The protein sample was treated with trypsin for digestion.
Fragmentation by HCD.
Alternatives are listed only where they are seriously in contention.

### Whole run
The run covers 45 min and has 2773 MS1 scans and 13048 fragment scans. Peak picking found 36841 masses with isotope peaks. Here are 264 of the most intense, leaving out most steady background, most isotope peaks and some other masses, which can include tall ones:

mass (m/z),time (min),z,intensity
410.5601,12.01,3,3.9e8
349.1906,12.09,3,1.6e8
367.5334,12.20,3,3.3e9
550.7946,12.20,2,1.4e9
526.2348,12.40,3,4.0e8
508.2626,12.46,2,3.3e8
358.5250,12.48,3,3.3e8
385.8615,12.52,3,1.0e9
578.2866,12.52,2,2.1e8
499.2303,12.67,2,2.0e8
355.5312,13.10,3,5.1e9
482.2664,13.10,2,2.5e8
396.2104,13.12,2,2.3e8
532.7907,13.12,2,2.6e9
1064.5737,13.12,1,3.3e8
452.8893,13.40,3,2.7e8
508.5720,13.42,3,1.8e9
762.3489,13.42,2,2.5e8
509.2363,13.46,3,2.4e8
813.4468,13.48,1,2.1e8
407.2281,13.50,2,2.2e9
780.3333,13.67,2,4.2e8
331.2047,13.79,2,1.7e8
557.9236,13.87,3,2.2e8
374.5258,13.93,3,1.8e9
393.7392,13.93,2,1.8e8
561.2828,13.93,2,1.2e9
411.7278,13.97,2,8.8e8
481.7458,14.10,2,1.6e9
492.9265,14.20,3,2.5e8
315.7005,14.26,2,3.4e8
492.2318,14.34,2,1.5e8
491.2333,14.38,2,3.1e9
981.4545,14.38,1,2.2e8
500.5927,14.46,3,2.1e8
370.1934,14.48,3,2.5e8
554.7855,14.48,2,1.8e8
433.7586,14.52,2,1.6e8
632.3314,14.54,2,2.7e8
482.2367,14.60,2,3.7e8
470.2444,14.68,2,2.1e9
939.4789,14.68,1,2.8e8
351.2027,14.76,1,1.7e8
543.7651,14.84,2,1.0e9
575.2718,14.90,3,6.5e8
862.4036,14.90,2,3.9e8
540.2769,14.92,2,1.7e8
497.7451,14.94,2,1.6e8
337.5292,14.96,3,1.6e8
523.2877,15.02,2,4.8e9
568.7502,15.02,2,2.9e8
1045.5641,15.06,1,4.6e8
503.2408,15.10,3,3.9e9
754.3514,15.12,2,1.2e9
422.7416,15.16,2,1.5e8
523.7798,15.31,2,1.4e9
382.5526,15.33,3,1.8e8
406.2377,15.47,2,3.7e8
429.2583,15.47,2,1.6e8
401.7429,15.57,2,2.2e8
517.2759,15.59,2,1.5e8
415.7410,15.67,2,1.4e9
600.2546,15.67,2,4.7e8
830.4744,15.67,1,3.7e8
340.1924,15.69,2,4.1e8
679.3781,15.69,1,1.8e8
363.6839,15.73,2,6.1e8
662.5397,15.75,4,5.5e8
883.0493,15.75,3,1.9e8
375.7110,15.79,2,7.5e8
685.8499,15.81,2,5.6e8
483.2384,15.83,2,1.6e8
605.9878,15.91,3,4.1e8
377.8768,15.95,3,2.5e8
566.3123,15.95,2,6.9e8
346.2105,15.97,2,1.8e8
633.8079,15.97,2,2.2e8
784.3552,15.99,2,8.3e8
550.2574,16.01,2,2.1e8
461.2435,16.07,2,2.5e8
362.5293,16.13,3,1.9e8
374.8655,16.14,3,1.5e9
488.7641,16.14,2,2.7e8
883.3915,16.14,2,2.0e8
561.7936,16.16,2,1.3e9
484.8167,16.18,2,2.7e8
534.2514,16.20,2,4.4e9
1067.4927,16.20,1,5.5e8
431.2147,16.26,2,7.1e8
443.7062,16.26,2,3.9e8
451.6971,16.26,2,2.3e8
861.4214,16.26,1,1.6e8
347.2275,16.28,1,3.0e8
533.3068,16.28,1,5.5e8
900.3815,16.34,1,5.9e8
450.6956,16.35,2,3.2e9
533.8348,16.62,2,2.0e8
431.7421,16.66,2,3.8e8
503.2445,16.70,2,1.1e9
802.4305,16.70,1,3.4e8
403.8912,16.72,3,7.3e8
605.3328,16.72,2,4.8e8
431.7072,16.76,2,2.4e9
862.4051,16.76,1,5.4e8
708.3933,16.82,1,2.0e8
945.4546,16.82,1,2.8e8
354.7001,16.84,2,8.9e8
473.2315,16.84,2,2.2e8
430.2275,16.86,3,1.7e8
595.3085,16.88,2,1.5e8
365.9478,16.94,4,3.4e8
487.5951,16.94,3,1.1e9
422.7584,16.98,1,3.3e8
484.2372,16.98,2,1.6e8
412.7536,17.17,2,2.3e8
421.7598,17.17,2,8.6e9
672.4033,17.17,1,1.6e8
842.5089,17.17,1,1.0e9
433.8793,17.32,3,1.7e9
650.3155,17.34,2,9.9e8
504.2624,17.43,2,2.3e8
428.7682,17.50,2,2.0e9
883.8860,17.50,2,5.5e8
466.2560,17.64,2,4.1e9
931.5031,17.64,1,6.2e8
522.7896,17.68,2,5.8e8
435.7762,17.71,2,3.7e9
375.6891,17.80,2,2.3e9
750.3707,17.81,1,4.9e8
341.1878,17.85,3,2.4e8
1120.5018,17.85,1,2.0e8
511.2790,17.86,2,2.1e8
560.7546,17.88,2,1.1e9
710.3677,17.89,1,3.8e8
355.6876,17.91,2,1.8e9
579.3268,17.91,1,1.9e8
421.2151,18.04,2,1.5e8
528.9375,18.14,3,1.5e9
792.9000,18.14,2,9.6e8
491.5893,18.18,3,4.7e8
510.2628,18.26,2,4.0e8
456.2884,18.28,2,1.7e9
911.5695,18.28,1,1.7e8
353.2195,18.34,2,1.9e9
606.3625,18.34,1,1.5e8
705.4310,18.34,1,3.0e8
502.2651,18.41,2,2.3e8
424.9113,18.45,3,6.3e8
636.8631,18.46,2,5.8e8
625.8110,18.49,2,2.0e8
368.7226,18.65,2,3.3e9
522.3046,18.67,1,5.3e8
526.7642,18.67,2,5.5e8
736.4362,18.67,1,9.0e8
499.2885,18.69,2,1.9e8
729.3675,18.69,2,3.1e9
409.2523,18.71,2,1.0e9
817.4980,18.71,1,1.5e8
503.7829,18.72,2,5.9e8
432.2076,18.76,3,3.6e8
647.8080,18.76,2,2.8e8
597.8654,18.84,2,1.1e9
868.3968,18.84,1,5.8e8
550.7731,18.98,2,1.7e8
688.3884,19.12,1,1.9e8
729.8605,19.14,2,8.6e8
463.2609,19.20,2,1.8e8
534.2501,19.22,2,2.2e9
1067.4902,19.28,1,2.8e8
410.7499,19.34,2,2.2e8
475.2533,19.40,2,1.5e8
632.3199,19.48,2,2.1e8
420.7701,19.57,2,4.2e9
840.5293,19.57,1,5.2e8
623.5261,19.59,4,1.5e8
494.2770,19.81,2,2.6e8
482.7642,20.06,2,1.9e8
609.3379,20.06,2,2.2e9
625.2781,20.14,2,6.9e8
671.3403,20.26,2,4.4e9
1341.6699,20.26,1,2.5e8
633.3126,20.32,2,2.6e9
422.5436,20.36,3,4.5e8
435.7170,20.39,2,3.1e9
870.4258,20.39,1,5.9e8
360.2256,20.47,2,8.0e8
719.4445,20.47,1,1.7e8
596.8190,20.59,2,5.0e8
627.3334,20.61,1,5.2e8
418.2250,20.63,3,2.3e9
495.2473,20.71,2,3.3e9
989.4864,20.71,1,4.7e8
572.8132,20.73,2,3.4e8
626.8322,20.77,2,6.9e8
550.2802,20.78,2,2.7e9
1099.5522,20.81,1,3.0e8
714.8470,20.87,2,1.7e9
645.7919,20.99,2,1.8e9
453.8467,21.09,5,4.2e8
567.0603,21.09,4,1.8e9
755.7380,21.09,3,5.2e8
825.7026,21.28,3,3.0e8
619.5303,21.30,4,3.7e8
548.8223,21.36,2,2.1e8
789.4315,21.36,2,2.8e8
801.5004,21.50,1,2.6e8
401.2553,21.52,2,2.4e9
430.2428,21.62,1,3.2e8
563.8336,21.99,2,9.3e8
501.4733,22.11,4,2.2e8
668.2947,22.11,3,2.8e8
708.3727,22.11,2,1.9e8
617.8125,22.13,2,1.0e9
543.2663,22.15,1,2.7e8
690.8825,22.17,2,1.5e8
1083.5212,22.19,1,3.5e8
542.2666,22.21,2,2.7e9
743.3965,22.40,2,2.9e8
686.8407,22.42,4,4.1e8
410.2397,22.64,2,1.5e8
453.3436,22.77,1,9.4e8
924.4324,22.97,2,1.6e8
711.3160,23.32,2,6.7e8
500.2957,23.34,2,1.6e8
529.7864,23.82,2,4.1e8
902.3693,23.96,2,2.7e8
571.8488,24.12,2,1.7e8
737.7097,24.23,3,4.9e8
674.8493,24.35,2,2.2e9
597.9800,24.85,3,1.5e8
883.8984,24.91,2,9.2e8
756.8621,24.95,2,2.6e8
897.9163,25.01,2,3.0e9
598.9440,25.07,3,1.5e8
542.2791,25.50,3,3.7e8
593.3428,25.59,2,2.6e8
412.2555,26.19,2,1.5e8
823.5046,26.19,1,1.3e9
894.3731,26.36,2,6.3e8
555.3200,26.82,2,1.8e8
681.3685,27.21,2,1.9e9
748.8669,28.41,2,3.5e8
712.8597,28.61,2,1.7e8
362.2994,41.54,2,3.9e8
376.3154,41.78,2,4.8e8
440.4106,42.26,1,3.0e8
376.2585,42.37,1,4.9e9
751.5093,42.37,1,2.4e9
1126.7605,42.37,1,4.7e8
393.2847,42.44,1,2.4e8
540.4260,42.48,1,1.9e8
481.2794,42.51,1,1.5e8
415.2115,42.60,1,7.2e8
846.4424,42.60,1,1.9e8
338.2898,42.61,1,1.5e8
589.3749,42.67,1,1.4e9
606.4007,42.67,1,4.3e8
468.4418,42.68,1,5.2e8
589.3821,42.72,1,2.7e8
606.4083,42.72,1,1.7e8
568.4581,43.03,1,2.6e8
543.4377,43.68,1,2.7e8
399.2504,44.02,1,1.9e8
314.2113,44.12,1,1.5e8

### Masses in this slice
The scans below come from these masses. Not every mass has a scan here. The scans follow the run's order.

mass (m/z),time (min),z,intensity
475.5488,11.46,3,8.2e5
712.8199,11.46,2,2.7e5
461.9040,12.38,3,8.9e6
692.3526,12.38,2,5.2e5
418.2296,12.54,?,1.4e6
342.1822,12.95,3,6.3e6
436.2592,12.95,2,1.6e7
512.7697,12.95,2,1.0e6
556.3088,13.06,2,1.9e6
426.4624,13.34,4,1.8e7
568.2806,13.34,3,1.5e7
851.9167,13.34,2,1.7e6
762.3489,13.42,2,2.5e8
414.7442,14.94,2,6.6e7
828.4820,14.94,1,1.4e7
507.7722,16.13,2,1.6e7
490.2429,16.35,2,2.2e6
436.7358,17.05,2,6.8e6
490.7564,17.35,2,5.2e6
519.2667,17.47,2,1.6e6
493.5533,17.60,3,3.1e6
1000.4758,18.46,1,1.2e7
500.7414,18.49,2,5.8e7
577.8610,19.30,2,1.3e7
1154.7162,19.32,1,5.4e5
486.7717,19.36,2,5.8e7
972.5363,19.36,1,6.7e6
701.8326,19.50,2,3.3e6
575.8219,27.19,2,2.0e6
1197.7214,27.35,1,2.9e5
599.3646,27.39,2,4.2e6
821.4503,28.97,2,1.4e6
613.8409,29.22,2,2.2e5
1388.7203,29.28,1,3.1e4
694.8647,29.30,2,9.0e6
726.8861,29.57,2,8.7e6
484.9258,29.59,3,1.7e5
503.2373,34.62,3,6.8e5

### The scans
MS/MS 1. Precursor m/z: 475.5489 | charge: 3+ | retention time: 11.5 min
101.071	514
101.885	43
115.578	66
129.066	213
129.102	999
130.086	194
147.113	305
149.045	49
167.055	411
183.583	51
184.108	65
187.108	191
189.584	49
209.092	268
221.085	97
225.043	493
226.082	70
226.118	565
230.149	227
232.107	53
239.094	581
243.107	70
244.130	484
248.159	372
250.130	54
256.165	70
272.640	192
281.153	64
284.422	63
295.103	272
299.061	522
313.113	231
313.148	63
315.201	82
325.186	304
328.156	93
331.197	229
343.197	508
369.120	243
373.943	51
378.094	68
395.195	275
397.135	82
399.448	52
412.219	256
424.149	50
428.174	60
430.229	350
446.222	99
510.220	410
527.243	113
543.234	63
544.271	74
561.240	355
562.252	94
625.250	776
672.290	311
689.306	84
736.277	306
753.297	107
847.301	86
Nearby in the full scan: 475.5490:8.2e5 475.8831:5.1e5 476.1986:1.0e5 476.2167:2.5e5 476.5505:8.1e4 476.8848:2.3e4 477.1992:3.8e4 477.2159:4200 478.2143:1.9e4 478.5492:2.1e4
Interpreted peaks: imm. Q 101.071, y2-H2O 2+ 115.578, y1-H2O 129.102, y1-NH3 130.086, y1 147.113, internal-VS 187.108, b2-H2O 226.118, y2-H2O 230.149, internal-NQ 243.107, b2 244.130, y2 248.159, b5 2+ 272.640, a3 315.201, b3-H2O 325.186, b6-NH3 2+ 328.156, y3-CH4SO 331.197, b3 343.197, internal-DDM[Oxidation] 378.094, y3 395.195, b4-H2O 412.219, b4 430.229, y4-CH4SO 446.222, y4 510.220, b5-NH3 527.243, b5 544.271, y5 625.250, y6-CH4SO 689.306, y6-NH3 736.277
Ranked matches:
1. DKVSNQQDDM[Oxidation]TK	99%

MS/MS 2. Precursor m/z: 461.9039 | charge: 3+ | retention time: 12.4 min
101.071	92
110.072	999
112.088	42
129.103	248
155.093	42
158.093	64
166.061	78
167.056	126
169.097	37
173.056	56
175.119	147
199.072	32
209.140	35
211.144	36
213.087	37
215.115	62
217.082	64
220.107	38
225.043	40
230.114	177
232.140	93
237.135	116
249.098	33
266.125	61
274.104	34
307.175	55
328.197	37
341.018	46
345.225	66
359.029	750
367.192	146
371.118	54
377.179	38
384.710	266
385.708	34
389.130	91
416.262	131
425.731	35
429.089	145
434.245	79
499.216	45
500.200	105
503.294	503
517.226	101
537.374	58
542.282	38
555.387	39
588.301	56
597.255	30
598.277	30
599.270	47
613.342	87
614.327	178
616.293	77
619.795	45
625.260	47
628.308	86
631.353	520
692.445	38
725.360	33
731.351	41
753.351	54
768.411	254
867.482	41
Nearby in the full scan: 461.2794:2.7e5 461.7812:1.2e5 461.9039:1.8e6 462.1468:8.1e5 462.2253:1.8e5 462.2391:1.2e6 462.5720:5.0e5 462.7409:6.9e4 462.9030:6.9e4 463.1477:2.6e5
Interpreted peaks: imm. Q 101.071, imm. H 110.072, imm. R-NH3 112.088, y1-NH3 158.093, b2-NH3 169.097, internal-GD 173.056, y1 175.119, internal-DT-H2O 199.072, internal-VH-CO 209.140, y2-NH3 215.115, internal-DT 217.082, y2 232.140, internal-VH 237.135, internal-HQ 266.125, internal-GDT 274.104, y6-H2O 2+ 307.175, y3-NH3 328.197, y3 345.225, b7 2+ 377.179, y7 2+ 384.710, internal-GDTD 389.130, y4 416.262, y8-NH3 2+ 425.731, y8 2+ 434.245, b5-H2O 499.216, b5-NH3 500.200, y5 503.294, b5 517.226, y10 2+ 542.282, a6 588.301, b6-NH3 599.270, y6-H2O 613.342, y6-NH3 614.327, b6 616.293, y12-NH3 2+ 619.795, y12 2+ 628.308, y6 631.353, a7 725.360, b7 753.351, y7 768.411, y8 867.482
Ranked matches:
1. KGDTDVHQSALGR	99%

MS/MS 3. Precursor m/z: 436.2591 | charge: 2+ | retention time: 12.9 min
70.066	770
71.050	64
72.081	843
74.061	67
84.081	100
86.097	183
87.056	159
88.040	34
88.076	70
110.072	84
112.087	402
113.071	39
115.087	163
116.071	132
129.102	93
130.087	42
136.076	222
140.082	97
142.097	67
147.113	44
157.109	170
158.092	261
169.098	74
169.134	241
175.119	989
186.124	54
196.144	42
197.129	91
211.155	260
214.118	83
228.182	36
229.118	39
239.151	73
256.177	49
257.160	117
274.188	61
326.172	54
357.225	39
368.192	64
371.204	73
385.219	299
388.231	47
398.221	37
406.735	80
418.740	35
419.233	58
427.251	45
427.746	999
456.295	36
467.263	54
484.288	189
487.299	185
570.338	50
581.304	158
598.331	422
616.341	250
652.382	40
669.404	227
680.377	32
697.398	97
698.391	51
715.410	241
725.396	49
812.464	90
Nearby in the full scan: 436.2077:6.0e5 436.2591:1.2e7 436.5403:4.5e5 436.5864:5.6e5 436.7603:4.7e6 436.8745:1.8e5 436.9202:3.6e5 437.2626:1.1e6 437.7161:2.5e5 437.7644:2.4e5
Interpreted peaks: imm. V 72.081, imm. N 87.056, imm. R-NH3 112.087, y1-H2O 157.109, y1-NH3 158.092, y1 175.119, internal-VN-CO 186.124, internal-VN 214.118, a2 228.182, internal-VE 229.118, b2-NH3 239.151, b2 256.177, y2-NH3 257.160, y2 274.188, a3 357.225, b3-NH3 368.192, y3-NH3 371.204, b3 385.219, y3 388.231, precursor-H2O 2+ 427.251, precursor-NH3 2+ 427.746, a4 456.295, b4-NH3 467.263, b4 484.288, y4 487.299, a5 570.338, b5-NH3 581.304, b5 598.331, y5 616.341, a6 669.404, b6-NH3 680.377, b6 697.398, y6-NH3 698.391, y6 715.410
Ranked matches:
1. RVEVNVR	99%

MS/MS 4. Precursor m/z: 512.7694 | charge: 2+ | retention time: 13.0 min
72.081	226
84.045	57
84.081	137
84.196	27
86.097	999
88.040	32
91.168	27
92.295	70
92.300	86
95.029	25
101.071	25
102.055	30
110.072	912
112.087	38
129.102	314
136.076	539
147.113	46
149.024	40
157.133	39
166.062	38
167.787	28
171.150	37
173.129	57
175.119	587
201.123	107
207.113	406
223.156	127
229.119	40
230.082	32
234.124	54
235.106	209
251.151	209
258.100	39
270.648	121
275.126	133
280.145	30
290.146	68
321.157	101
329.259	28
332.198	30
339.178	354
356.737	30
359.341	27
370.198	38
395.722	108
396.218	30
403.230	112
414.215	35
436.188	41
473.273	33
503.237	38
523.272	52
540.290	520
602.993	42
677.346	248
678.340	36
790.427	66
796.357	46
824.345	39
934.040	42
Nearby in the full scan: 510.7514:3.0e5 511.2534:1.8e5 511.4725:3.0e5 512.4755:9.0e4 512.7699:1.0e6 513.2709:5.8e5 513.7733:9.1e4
Interpreted peaks: imm. L/I 86.097, imm. D 88.040, imm. H 110.072, imm. R-NH3 112.087, imm. Y 136.076, y1 175.119, internal-LD-CO 201.123, a2 207.113, internal-LH-CO 223.156, internal-LD 229.119, b4-H2O 2+ 234.124, b2 235.106, internal-LH 251.151, y4 2+ 270.648, internal-HH 275.126, y2 290.146, y5 2+ 339.178, y6 2+ 395.722, y3 403.230, internal-YLH 414.215, internal-HHLD 503.237, y4 540.290, y5 677.346, y6 790.427
Ranked matches:
1. AYLHHLDR	99%

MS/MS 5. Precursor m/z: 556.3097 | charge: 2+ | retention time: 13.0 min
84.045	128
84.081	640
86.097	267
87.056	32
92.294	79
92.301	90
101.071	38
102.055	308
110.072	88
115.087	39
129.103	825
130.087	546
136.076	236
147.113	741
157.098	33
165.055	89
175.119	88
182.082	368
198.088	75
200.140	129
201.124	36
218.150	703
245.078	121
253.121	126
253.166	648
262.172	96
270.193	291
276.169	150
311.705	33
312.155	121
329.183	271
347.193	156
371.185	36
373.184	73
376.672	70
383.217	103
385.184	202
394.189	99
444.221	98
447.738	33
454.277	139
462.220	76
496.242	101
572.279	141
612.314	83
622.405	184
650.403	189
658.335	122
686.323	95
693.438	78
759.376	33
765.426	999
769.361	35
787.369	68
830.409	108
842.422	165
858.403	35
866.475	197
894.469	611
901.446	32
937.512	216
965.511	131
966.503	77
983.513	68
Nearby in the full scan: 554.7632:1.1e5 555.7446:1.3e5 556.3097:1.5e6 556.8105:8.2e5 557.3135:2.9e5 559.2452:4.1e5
Interpreted peaks: imm. E-H2O 84.045, imm. K-NH3 84.081, imm. L/I 86.097, imm. E 102.055, y1-H2O 129.103, y1-NH3 130.087, y1 147.113, y2-H2O 200.140, y2-NH3 201.124, y2 218.150, internal-DE 245.078, b2-NH3 253.166, b2 270.193, b5 2+ 276.169, internal-PVD 312.155, y3-H2O 329.183, y3 347.193, b7 2+ 383.217, b8 2+ 447.738, b4 454.277, y4 462.220, internal-PSPVD 496.242, a6 622.405, b6 650.403, y6 658.335, b7 765.426, y8 842.422, a8 866.475, b8 894.469, a9 937.512, b9 965.511
Ranked matches:
1. LRPSPVDEAK	99%

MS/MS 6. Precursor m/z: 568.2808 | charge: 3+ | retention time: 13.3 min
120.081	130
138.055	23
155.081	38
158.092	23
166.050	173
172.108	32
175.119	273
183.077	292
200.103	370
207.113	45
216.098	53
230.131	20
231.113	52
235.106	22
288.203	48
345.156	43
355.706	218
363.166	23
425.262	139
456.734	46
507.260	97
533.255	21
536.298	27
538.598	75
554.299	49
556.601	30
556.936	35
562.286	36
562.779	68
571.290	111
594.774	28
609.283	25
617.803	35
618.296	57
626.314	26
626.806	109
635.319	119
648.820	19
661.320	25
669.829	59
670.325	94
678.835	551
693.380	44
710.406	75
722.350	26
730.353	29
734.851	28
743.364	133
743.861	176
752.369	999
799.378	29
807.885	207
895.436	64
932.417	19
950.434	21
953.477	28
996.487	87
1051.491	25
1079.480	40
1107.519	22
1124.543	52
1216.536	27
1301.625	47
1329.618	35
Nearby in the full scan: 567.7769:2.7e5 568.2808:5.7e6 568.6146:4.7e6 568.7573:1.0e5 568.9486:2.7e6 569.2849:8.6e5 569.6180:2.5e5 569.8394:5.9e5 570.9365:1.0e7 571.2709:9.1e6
Interpreted peaks: imm. F 120.081, y1-NH3 158.092, a2 172.108, y1 175.119, b2-NH3 183.077, b2 200.103, internal-FS-CO 207.113, internal-SQ 216.098, internal-FS 235.106, y2 288.203, internal-QFS-H2O 345.156, y5 2+ 355.706, internal-QFS 363.166, y3 425.262, y7 2+ 456.734, y8 2+ 507.260, y4-H2O 536.298, y4 554.299, y9-NH3 2+ 562.779, y9 2+ 571.290, y10-H2O 2+ 626.314, y10-NH3 2+ 626.806, y10 2+ 635.319, y11-H2O 2+ 669.829, y11-NH3 2+ 670.325, y11 2+ 678.835, y5-NH3 693.380, y5 710.406, y12-H2O 2+ 743.364, y12-NH3 2+ 743.861, y12 2+ 752.369, y13-NH3 2+ 807.885, y7-NH3 895.436, y8-NH3 996.487, y9-NH3 1124.543
Ranked matches:
1. AQFSQQTSDREHLR	99%

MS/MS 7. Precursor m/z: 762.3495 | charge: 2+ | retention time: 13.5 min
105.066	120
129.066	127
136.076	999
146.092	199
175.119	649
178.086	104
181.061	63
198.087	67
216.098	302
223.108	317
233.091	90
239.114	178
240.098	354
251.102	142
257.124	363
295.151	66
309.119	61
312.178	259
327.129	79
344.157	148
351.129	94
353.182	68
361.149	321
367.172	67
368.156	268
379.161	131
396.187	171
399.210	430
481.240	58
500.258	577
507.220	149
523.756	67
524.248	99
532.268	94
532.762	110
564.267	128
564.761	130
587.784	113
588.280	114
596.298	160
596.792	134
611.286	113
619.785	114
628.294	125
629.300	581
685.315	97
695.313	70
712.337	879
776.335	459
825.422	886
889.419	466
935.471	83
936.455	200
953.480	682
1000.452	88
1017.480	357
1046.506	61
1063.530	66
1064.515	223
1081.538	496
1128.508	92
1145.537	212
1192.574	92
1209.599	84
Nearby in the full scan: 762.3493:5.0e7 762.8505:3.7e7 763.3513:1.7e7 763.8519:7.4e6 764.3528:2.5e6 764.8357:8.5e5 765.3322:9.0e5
Interpreted peaks: imm. Y 136.076, y1 175.119, internal-SQ-H2O 198.087, internal-SQ 216.098, a2 223.108, b2-H2O 233.091, b2 251.102, internal-QQ 257.124, y2-NH3 295.151, y2 312.178, internal-SQQ 344.157, b3-H2O 361.149, b3 379.161, y3 399.210, y4 500.258, b4 507.220, y9-H2O 2+ 564.267, y9-NH3 2+ 564.761, y5-H2O 611.286, y10-H2O 2+ 628.294, y5 629.300, y6-CH4SO 712.337, y6 776.335, y7-CH4SO 825.422, y7 889.419, y8-CH4SO 953.480, y8-NH3 1000.452, y8 1017.480, y9-CH4SO 1081.538, y9-NH3 1128.508, y9 1145.537, y10-CH4SO 1209.599
Ranked matches:
1. YSQQQLM[Oxidation]ETSHR	99%

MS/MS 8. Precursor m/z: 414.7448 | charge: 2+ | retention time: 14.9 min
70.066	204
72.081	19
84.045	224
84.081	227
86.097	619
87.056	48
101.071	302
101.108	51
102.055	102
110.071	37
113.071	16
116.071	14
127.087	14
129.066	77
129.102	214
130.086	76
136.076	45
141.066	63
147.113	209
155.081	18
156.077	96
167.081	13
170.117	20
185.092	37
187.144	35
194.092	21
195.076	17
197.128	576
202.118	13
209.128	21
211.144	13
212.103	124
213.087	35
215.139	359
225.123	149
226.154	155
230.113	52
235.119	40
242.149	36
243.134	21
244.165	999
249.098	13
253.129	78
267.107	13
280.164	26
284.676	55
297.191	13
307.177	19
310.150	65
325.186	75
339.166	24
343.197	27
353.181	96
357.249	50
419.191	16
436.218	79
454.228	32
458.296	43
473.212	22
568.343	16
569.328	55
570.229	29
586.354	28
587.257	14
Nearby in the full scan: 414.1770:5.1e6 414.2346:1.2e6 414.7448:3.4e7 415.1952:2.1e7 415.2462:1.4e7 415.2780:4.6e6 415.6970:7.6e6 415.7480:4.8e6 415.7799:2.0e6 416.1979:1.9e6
Interpreted peaks: imm. P 70.066, imm. E-H2O 84.045, imm. K-NH3 84.081, imm. L/I 86.097, imm. Q 101.071, imm. K 101.108, a1 102.055, y1-H2O 129.102, y1-NH3 130.086, y1 147.113, internal-QT-CO 202.118, internal-IP 211.144, internal-QT-H2O 212.103, a2 215.139, b2-H2O 225.123, y2-H2O 226.154, internal-QT 230.113, internal-LQ 242.149, b2 243.134, y2 244.165, y5-H2O 2+ 284.676, a3 343.197, b3-H2O 353.181, y3 357.249, b4-H2O 454.228, y4 458.296, y5-H2O 568.343, y5-NH3 569.328, y5 586.354
Ranked matches:
1. ELQTIPK	99%

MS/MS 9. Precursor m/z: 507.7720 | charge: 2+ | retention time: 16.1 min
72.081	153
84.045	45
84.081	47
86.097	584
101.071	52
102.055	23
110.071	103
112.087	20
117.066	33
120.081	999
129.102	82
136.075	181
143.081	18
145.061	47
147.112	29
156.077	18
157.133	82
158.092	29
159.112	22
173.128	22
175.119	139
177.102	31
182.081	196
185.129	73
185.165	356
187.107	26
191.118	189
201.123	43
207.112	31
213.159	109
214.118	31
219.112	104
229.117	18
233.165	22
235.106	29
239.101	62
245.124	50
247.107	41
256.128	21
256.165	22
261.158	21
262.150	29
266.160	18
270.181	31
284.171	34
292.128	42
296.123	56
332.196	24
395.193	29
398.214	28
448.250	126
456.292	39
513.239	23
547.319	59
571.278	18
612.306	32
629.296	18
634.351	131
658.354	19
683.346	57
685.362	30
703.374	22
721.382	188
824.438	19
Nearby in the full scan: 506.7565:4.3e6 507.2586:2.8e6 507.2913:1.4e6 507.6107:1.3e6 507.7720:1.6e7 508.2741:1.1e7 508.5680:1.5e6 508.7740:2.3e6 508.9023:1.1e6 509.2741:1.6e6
Interpreted peaks: imm. V 72.081, imm. K-NH3 84.081, imm. L/I 86.097, imm. H 110.071, imm. F 120.081, y1-H2O 129.102, y1 147.112, internal-LA-CO 157.133, internal-LA 185.129, a2 191.118, b2 219.112, internal-FL-CO 233.165, internal-FL 261.158, y2-H2O 266.160, y2 284.171, b3 332.196, y3 398.214, y4 513.239, y5 612.306, y6 683.346
Ranked matches:
1. AFLAVDNHK	90%

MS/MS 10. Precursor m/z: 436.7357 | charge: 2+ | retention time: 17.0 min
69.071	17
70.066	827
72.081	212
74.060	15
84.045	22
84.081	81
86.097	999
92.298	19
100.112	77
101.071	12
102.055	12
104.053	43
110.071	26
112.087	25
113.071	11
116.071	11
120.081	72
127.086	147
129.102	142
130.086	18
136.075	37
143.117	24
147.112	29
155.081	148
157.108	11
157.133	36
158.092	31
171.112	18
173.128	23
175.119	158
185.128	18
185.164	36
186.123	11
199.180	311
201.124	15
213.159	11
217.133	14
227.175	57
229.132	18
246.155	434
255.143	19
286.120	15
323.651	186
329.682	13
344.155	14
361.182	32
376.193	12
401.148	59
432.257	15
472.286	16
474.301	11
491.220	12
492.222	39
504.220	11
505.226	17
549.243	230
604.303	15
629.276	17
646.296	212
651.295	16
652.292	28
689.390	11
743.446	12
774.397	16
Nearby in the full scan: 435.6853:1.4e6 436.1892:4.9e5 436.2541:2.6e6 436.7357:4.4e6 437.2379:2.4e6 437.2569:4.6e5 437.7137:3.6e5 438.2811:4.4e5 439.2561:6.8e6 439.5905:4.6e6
Interpreted peaks: imm. P 70.066, imm. L/I 86.097, imm. M 104.053, imm. R-NH3 112.087, internal-PG-CO 127.086, internal-PG 155.081, y1-H2O 157.108, y1-NH3 158.092, y1 175.119, a2 199.180, b2 227.175, y2-NH3 229.132, y2 246.155, internal-PGM 286.120, y6 2+ 323.651, y3-NH3 344.155, y3 361.182, internal-PGMD 401.148, y4 492.222, y5 549.243, y6-NH3 629.276, y6 646.296
Ranked matches:
1. ILPGMDAR	95%

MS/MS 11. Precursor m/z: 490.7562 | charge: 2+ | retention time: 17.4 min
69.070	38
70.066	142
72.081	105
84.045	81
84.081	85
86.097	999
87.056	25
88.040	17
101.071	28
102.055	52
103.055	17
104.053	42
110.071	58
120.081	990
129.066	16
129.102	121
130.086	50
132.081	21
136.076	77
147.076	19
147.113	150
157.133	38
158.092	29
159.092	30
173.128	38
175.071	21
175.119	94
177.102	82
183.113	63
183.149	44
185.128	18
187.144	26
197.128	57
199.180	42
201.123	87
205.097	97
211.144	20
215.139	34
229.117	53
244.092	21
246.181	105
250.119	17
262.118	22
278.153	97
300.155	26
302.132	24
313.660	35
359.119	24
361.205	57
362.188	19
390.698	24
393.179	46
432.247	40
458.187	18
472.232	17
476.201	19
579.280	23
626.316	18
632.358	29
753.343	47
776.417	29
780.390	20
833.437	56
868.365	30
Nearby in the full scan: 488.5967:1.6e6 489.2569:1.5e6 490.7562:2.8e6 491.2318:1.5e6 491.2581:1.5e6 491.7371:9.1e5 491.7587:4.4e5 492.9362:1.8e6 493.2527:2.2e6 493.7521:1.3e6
Interpreted peaks: imm. V 72.081, imm. K-NH3 84.081, imm. L/I 86.097, imm. D 88.040, imm. F 120.081, y1-H2O 129.102, y1-NH3 130.086, internal-SS-CO 147.076, y1 147.113, internal-LA-CO 157.133, internal-SL-CO 173.128, internal-SS 175.071, a2 177.102, internal-SL-H2O 183.113, internal-LA 185.128, internal-SL 201.123, b2 205.097, y2 246.181, b3 262.118, internal-LAD 300.155, y3 361.205, y4 432.247, y6 632.358, y8 776.417, y9 833.437
Ranked matches:
1. FGGSSLADVK	99%

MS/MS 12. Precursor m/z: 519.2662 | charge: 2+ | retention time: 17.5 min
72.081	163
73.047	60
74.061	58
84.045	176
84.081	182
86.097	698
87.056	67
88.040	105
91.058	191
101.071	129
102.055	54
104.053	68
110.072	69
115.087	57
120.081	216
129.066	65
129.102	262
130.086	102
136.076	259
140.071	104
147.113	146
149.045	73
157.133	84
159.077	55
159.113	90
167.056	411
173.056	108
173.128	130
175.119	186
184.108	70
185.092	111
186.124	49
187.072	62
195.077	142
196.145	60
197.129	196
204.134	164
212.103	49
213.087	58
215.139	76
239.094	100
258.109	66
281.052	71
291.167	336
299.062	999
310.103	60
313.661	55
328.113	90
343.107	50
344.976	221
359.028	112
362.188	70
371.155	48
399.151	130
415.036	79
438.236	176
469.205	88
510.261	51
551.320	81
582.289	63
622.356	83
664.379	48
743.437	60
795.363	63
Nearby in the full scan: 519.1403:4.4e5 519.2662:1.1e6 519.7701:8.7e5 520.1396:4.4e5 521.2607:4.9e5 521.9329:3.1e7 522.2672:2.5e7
Interpreted peaks: imm. T 74.061, imm. Q-NH3 84.045, imm. K-NH3 84.081, imm. L/I 86.097, imm. D 88.040, a1 101.071, imm. F 120.081, y1-H2O 129.102, y1-NH3 130.086, y1 147.113, y2-H2O 186.124, y2 204.134, b2-H2O 212.103, b2-NH3 213.087, internal-DAA 258.109, y3 291.167, b3-NH3 328.113, b4-NH3 399.151, y4 438.236, b5-H2O 469.205, precursor-H2O 2+ 510.261, y5 551.320, b6-H2O 582.289, y6 622.356
Ranked matches:
1. QTDAALFSGK	99%

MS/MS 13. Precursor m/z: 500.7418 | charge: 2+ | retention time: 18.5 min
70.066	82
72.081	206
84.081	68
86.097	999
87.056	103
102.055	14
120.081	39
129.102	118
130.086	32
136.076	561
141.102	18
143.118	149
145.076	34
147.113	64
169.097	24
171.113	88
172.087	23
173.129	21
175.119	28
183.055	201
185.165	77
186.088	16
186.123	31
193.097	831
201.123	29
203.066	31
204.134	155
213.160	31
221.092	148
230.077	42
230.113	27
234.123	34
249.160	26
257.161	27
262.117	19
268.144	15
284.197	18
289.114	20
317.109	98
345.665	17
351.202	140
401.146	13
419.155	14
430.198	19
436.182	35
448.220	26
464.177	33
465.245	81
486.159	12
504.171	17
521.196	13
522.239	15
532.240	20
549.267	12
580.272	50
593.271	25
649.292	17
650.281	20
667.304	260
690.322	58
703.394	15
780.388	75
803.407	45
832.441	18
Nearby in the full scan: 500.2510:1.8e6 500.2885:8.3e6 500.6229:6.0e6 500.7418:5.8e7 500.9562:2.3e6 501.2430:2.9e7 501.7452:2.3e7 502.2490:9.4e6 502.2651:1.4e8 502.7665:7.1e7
Interpreted peaks: imm. K-NH3 84.081, imm. L/I 86.097, imm. N 87.056, imm. F 120.081, y1-H2O 129.102, y1-NH3 130.086, imm. Y 136.076, y1 147.113, internal-IS-CO 173.129, y2-H2O 186.123, a2 193.097, internal-IS 201.123, internal-SD 203.066, y2 204.134, b2 221.092, internal-DN 230.077, internal-NF-CO 234.123, internal-NF 262.117, internal-SDN 317.109, y3 351.202, y4-NH3 448.220, internal-SDNF 464.177, y4 465.245, y5 580.272, y6-H2O 649.292, b6 650.281, y6 667.304, y7 780.388
Ranked matches:
1. GYISDNFGK	99%

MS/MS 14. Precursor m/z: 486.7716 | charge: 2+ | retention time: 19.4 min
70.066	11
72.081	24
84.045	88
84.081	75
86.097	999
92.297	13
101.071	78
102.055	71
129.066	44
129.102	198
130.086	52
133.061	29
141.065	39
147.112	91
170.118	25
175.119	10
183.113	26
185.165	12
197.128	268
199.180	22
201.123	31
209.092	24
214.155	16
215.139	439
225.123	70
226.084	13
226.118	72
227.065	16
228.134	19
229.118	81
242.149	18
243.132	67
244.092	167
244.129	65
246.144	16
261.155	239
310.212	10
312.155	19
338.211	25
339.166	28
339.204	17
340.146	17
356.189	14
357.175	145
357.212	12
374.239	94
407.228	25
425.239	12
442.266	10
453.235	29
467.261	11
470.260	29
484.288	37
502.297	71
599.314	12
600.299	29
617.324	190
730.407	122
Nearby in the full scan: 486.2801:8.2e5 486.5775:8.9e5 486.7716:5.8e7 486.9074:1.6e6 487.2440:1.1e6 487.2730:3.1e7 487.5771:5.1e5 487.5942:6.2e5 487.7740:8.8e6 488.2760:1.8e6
Interpreted peaks: imm. E-H2O 84.045, imm. K-NH3 84.081, imm. L/I 86.097, imm. Q 101.071, a1 102.055, y1-H2O 129.102, y1-NH3 130.086, y1 147.112, internal-LD-CO 201.123, internal-QL-CO 214.155, a2 215.139, b2-H2O 225.123, internal-LN 228.134, internal-LD 229.118, internal-QL 242.149, b2 243.132, internal-DQ 244.092, y2-NH3 244.129, y2 261.155, internal-QLN 356.189, internal-LDQ 357.175, y3-NH3 357.212, y3 374.239, b4-H2O 453.235, internal-LLDQ 470.260, y4-H2O 484.288, y4 502.297, y5-NH3 600.299, y5 617.324, y6 730.407
Ranked matches:
1. ELLDQLNK	99%

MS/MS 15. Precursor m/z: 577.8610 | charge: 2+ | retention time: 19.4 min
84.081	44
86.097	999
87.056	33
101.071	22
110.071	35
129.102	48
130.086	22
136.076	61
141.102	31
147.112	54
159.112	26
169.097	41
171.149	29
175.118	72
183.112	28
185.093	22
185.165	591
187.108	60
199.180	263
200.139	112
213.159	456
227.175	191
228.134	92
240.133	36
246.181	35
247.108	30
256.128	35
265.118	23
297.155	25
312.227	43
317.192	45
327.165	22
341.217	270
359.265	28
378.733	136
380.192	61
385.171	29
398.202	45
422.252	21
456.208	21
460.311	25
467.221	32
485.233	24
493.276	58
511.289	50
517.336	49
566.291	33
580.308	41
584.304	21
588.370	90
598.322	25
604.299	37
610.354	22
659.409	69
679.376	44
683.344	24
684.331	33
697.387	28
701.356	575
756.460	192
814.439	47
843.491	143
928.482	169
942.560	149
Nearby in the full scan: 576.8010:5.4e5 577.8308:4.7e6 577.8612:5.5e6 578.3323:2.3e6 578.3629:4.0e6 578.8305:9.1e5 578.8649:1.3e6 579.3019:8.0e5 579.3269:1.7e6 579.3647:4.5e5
Interpreted peaks: imm. K-NH3 84.081, imm. L/I 86.097, y1-H2O 129.102, y1-NH3 130.086, internal-PA-CO 141.102, y1 147.112, internal-VS-CO 159.112, internal-PA 169.097, internal-SP 185.093, a2 185.165, internal-VS 187.108, b2 213.159, internal-PAA 240.133, y2 246.181, internal-SPA 256.128, internal-PAAG 297.155, b3 312.227, internal-SPAA 327.165, y3 359.265, y8 2+ 378.733, internal-PAAGT 398.202, y9 2+ 422.252, y4 460.311, internal-PAAGTI 511.289, y5 517.336, y6 588.370, y7 659.409, y8 756.460, y9 843.491, y10 942.560
Ranked matches:
1. IVVSPAAGTIVK	98%

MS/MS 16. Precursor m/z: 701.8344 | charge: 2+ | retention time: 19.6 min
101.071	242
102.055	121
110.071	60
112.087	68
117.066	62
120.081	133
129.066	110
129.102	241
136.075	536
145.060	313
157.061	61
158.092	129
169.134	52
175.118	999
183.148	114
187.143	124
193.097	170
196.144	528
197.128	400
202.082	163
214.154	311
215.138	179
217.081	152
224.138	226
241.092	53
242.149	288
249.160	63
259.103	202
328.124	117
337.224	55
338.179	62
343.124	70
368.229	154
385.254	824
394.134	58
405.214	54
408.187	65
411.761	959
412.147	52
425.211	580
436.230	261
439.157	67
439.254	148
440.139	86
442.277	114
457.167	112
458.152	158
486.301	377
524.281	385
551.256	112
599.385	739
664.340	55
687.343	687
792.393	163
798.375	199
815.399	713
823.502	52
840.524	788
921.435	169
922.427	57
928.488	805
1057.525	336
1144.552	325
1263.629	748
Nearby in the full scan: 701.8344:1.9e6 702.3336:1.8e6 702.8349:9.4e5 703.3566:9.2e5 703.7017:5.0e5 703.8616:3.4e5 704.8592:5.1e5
Interpreted peaks: imm. Q 101.071, imm. E 102.055, imm. R-NH3 112.087, a2 117.066, imm. Y 136.075, b2 145.060, y1-NH3 158.092, y1 175.118, internal-NS 202.082, internal-LQ-CO 214.154, internal-SE 217.081, b3-H2O 241.092, internal-LQ 242.149, b3 259.103, b4-H2O 328.124, y2 338.179, internal-LQY 405.214, y3-NH3 408.187, y3 425.211, b5-H2O 457.167, b5-NH3 458.152, y4 524.281, y5 687.343, y6-NH3 798.375, y6 815.399, y7 928.488, y8 1057.525, y9 1144.552
Ranked matches:
1. SGNSELQYVSYR	99%

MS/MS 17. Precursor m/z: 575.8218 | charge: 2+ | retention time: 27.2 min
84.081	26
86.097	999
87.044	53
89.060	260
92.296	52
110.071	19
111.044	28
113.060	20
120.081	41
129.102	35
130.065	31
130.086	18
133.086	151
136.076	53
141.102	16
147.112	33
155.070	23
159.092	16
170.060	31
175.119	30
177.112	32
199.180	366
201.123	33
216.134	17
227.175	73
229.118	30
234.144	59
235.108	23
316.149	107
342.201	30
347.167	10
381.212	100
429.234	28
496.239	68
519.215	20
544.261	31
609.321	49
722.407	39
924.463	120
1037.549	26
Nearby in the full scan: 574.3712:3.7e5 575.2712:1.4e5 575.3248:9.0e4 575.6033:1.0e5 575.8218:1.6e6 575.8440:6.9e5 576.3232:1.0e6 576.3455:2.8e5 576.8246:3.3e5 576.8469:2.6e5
Interpreted peaks: imm. K-NH3 84.081, imm. L/I 86.097, imm. F 120.081, y1-H2O 129.102, y1-NH3 130.086, y1 147.112, a2 199.180, internal-IS 201.123, y2-H2O 216.134, b2 227.175, internal-DI 229.118, y2 234.144, internal-FS 235.108, internal-ISD 316.149, internal-DIL 342.201, y3 381.212, b4 429.234, y4 496.239, y5 609.321, y6 722.407, y8 924.463, y9 1037.549
Ranked matches:
1. IISDILDFSK	99%

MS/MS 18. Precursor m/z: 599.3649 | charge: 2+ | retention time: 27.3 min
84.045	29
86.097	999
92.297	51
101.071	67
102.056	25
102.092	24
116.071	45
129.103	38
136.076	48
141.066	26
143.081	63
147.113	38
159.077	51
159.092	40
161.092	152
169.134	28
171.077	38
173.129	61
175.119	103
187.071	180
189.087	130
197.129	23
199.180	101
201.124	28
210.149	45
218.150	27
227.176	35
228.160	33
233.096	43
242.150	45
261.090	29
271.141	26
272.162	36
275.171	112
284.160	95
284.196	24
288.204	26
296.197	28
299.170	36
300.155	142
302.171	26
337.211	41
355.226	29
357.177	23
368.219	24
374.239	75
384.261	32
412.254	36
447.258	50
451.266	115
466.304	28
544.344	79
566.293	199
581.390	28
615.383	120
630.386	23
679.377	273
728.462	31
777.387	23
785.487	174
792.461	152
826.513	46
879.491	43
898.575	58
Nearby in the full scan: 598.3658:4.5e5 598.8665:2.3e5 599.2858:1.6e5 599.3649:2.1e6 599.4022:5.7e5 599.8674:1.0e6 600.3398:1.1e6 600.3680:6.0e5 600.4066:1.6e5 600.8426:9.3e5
Interpreted peaks: imm. E-H2O 84.045, imm. L/I 86.097, imm. E 102.056, y1-H2O 129.103, y1 147.113, a2 159.077, b2 187.071, internal-IL-CO 199.180, y2-NH3 201.124, y2 218.150, internal-IL 227.176, internal-GIA 242.150, a3 272.162, y3 275.171, internal-ILG 284.196, internal-GIAG 299.170, b3 300.155, y4 374.239, y6 544.344, y7 615.383, y8 728.462, y9 785.487, y10 898.575
Ranked matches:
1. GEILGIAGLVGAK	99%

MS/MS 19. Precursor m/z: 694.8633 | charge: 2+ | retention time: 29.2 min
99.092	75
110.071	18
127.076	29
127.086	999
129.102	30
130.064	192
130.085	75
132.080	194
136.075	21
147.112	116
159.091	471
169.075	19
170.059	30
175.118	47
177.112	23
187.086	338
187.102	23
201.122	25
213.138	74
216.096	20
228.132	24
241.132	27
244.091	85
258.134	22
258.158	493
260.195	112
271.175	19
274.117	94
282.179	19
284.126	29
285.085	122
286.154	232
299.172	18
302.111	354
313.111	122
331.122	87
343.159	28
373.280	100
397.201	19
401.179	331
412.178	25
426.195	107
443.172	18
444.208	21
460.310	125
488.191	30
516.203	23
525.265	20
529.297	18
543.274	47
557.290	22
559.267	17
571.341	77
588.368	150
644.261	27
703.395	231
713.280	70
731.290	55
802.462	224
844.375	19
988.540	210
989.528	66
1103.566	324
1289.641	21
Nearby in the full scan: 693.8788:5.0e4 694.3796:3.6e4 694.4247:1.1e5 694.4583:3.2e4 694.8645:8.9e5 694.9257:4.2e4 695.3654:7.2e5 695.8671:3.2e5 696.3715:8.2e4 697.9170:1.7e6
Interpreted peaks: y1-H2O 129.102, y1-NH3 130.085, y1 147.112, imm. W 159.091, internal-SL 201.122, internal-QS 216.096, internal-DQ 244.091, a2 258.158, y2 260.195, internal-WD-CO 274.117, b2 286.154, internal-WD 302.111, internal-DQS-H2O 313.111, internal-DQS 331.122, internal-VDQ 343.159, y3 373.280, b3 401.179, internal-DQSL 444.208, y4 460.310, internal-WDW 488.191, internal-DWVD 516.203, y5-NH3 571.341, y5 588.368, y6 703.395, y7 802.462, y8 988.540, y9 1103.566, y10 1289.641
Ranked matches:
1. VWDWVDQSLIK	99%

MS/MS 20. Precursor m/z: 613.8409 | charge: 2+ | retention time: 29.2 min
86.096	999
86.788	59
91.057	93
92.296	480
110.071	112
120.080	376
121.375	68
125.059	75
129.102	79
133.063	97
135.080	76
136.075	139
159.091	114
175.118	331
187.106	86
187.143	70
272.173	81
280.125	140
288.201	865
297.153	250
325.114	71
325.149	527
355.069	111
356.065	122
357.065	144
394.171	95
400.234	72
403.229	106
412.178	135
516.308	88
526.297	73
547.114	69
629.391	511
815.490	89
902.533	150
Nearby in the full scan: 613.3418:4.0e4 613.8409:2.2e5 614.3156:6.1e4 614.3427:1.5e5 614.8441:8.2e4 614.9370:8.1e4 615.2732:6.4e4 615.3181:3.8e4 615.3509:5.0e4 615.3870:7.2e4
Interpreted peaks: imm. L/I 86.096, y1 175.118, internal-VS 187.106, y2 288.201, a3 297.153, b3 325.149, b4-H2O 394.171, y3 403.229, b4 412.178, y4 516.308, y5 629.391, y7 815.490, y8 902.533
Ranked matches:
1. [Gln->pyro-Glu]-QNVSSVIIDLR	99%

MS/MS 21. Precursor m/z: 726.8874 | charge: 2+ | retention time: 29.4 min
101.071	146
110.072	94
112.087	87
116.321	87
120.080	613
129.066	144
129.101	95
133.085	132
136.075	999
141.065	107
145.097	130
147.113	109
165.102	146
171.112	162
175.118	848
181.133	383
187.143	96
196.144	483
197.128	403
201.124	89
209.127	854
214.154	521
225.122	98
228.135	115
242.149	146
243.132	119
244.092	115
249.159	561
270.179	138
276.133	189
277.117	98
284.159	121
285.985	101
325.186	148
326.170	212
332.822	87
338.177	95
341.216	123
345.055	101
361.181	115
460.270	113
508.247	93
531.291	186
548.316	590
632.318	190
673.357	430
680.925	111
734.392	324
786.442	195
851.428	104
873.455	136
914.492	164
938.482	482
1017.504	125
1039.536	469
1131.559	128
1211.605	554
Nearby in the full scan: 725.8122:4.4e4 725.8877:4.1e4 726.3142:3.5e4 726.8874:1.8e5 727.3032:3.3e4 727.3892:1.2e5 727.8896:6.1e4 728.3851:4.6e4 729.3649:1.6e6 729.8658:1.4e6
Interpreted peaks: a1 101.071, imm. R-NH3 112.087, imm. F 120.080, imm. Y 136.075, y1 175.118, a2 214.154, b2-NH3 225.122, b2 242.149, b3-H2O 325.186, b3-NH3 326.170, y2 338.177, y4-NH3 531.291, y4 548.316, y5 734.392, y7 938.482, y8 1039.536, y10 1211.605
Ranked matches:
1. QLTATGFWPLYR	99%

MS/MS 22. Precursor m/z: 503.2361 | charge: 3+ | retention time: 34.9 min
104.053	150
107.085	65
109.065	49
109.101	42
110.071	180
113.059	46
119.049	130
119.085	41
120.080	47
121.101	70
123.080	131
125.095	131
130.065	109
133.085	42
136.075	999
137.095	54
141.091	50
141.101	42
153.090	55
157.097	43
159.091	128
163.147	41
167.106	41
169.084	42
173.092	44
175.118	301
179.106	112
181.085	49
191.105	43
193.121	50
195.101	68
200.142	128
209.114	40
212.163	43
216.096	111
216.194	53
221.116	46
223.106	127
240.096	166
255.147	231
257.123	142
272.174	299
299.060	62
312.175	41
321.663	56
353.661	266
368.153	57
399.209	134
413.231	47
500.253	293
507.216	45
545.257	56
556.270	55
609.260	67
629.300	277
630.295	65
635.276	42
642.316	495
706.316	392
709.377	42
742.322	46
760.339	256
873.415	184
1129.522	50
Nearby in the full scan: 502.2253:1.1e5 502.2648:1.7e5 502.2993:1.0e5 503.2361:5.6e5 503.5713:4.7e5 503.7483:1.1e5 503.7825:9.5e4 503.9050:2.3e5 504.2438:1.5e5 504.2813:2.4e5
Against scan 7, this peptide measures about 16.00 Da lighter. The peaks in common include that scan's b4, y1, y2, y3, y4 and y5. Shifted by that mass: that scan's y6 to 760.339, y7 to 873.415, y9 to 1129.522.
Interpreted peaks: imm. M 104.053, imm. H 110.071, imm. Y 136.075, y1 175.118, y3-H2O 2+ 191.105, internal-SQ 216.096, a2 223.106, internal-QQ 257.123, y2 312.175, y3 399.209, y4 500.253, b4 507.216, y9-H2O 2+ 556.270, y5 629.300, b5 635.276, y6-H2O 742.322, y6 760.339, y7 873.415, y9 1129.522
Ranked matches:
1. YSQQQLMETSHR	99%

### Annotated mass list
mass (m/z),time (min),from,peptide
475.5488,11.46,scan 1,DKVSNQQDDM[Oxidation]TK
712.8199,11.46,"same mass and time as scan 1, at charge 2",DKVSNQQDDM[Oxidation]TK
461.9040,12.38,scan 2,KGDTDVHQSALGR
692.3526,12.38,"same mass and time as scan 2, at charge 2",KGDTDVHQSALGR
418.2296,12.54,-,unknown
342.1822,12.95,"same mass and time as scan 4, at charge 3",AYLHHLDR
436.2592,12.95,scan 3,RVEVNVR
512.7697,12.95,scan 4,AYLHHLDR
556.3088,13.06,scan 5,LRPSPVDEAK
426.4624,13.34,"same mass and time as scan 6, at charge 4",AQFSQQTSDREHLR
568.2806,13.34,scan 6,AQFSQQTSDREHLR
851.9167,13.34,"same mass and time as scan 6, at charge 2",AQFSQQTSDREHLR
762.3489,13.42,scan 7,YSQQQLM[Oxidation]ETSHR
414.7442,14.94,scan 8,ELQTIPK
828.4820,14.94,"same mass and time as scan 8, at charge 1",ELQTIPK
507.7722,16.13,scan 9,AFLAVDNHK
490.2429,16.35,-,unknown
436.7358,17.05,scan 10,ILPGMDAR
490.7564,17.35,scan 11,FGGSSLADVK
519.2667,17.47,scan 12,QTDAALFSGK
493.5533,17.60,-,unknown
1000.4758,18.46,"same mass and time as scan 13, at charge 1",GYISDNFGK
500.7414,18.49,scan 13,GYISDNFGK
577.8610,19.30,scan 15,IVVSPAAGTIVK
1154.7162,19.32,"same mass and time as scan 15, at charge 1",IVVSPAAGTIVK
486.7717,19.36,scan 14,ELLDQLNK
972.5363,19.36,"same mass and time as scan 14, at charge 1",ELLDQLNK
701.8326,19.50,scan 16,SGNSELQYVSYR
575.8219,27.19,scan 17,IISDILDFSK
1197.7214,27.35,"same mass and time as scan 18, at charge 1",GEILGIAGLVGAK
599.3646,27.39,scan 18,GEILGIAGLVGAK
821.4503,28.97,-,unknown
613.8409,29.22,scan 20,[Gln->pyro-Glu]-QNVSSVIIDLR
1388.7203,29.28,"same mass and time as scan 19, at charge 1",VWDWVDQSLIK
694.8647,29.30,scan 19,VWDWVDQSLIK
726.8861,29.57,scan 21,QLTATGFWPLYR
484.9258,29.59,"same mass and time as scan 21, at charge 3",QLTATGFWPLYR
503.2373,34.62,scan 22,YSQQQLMETSHR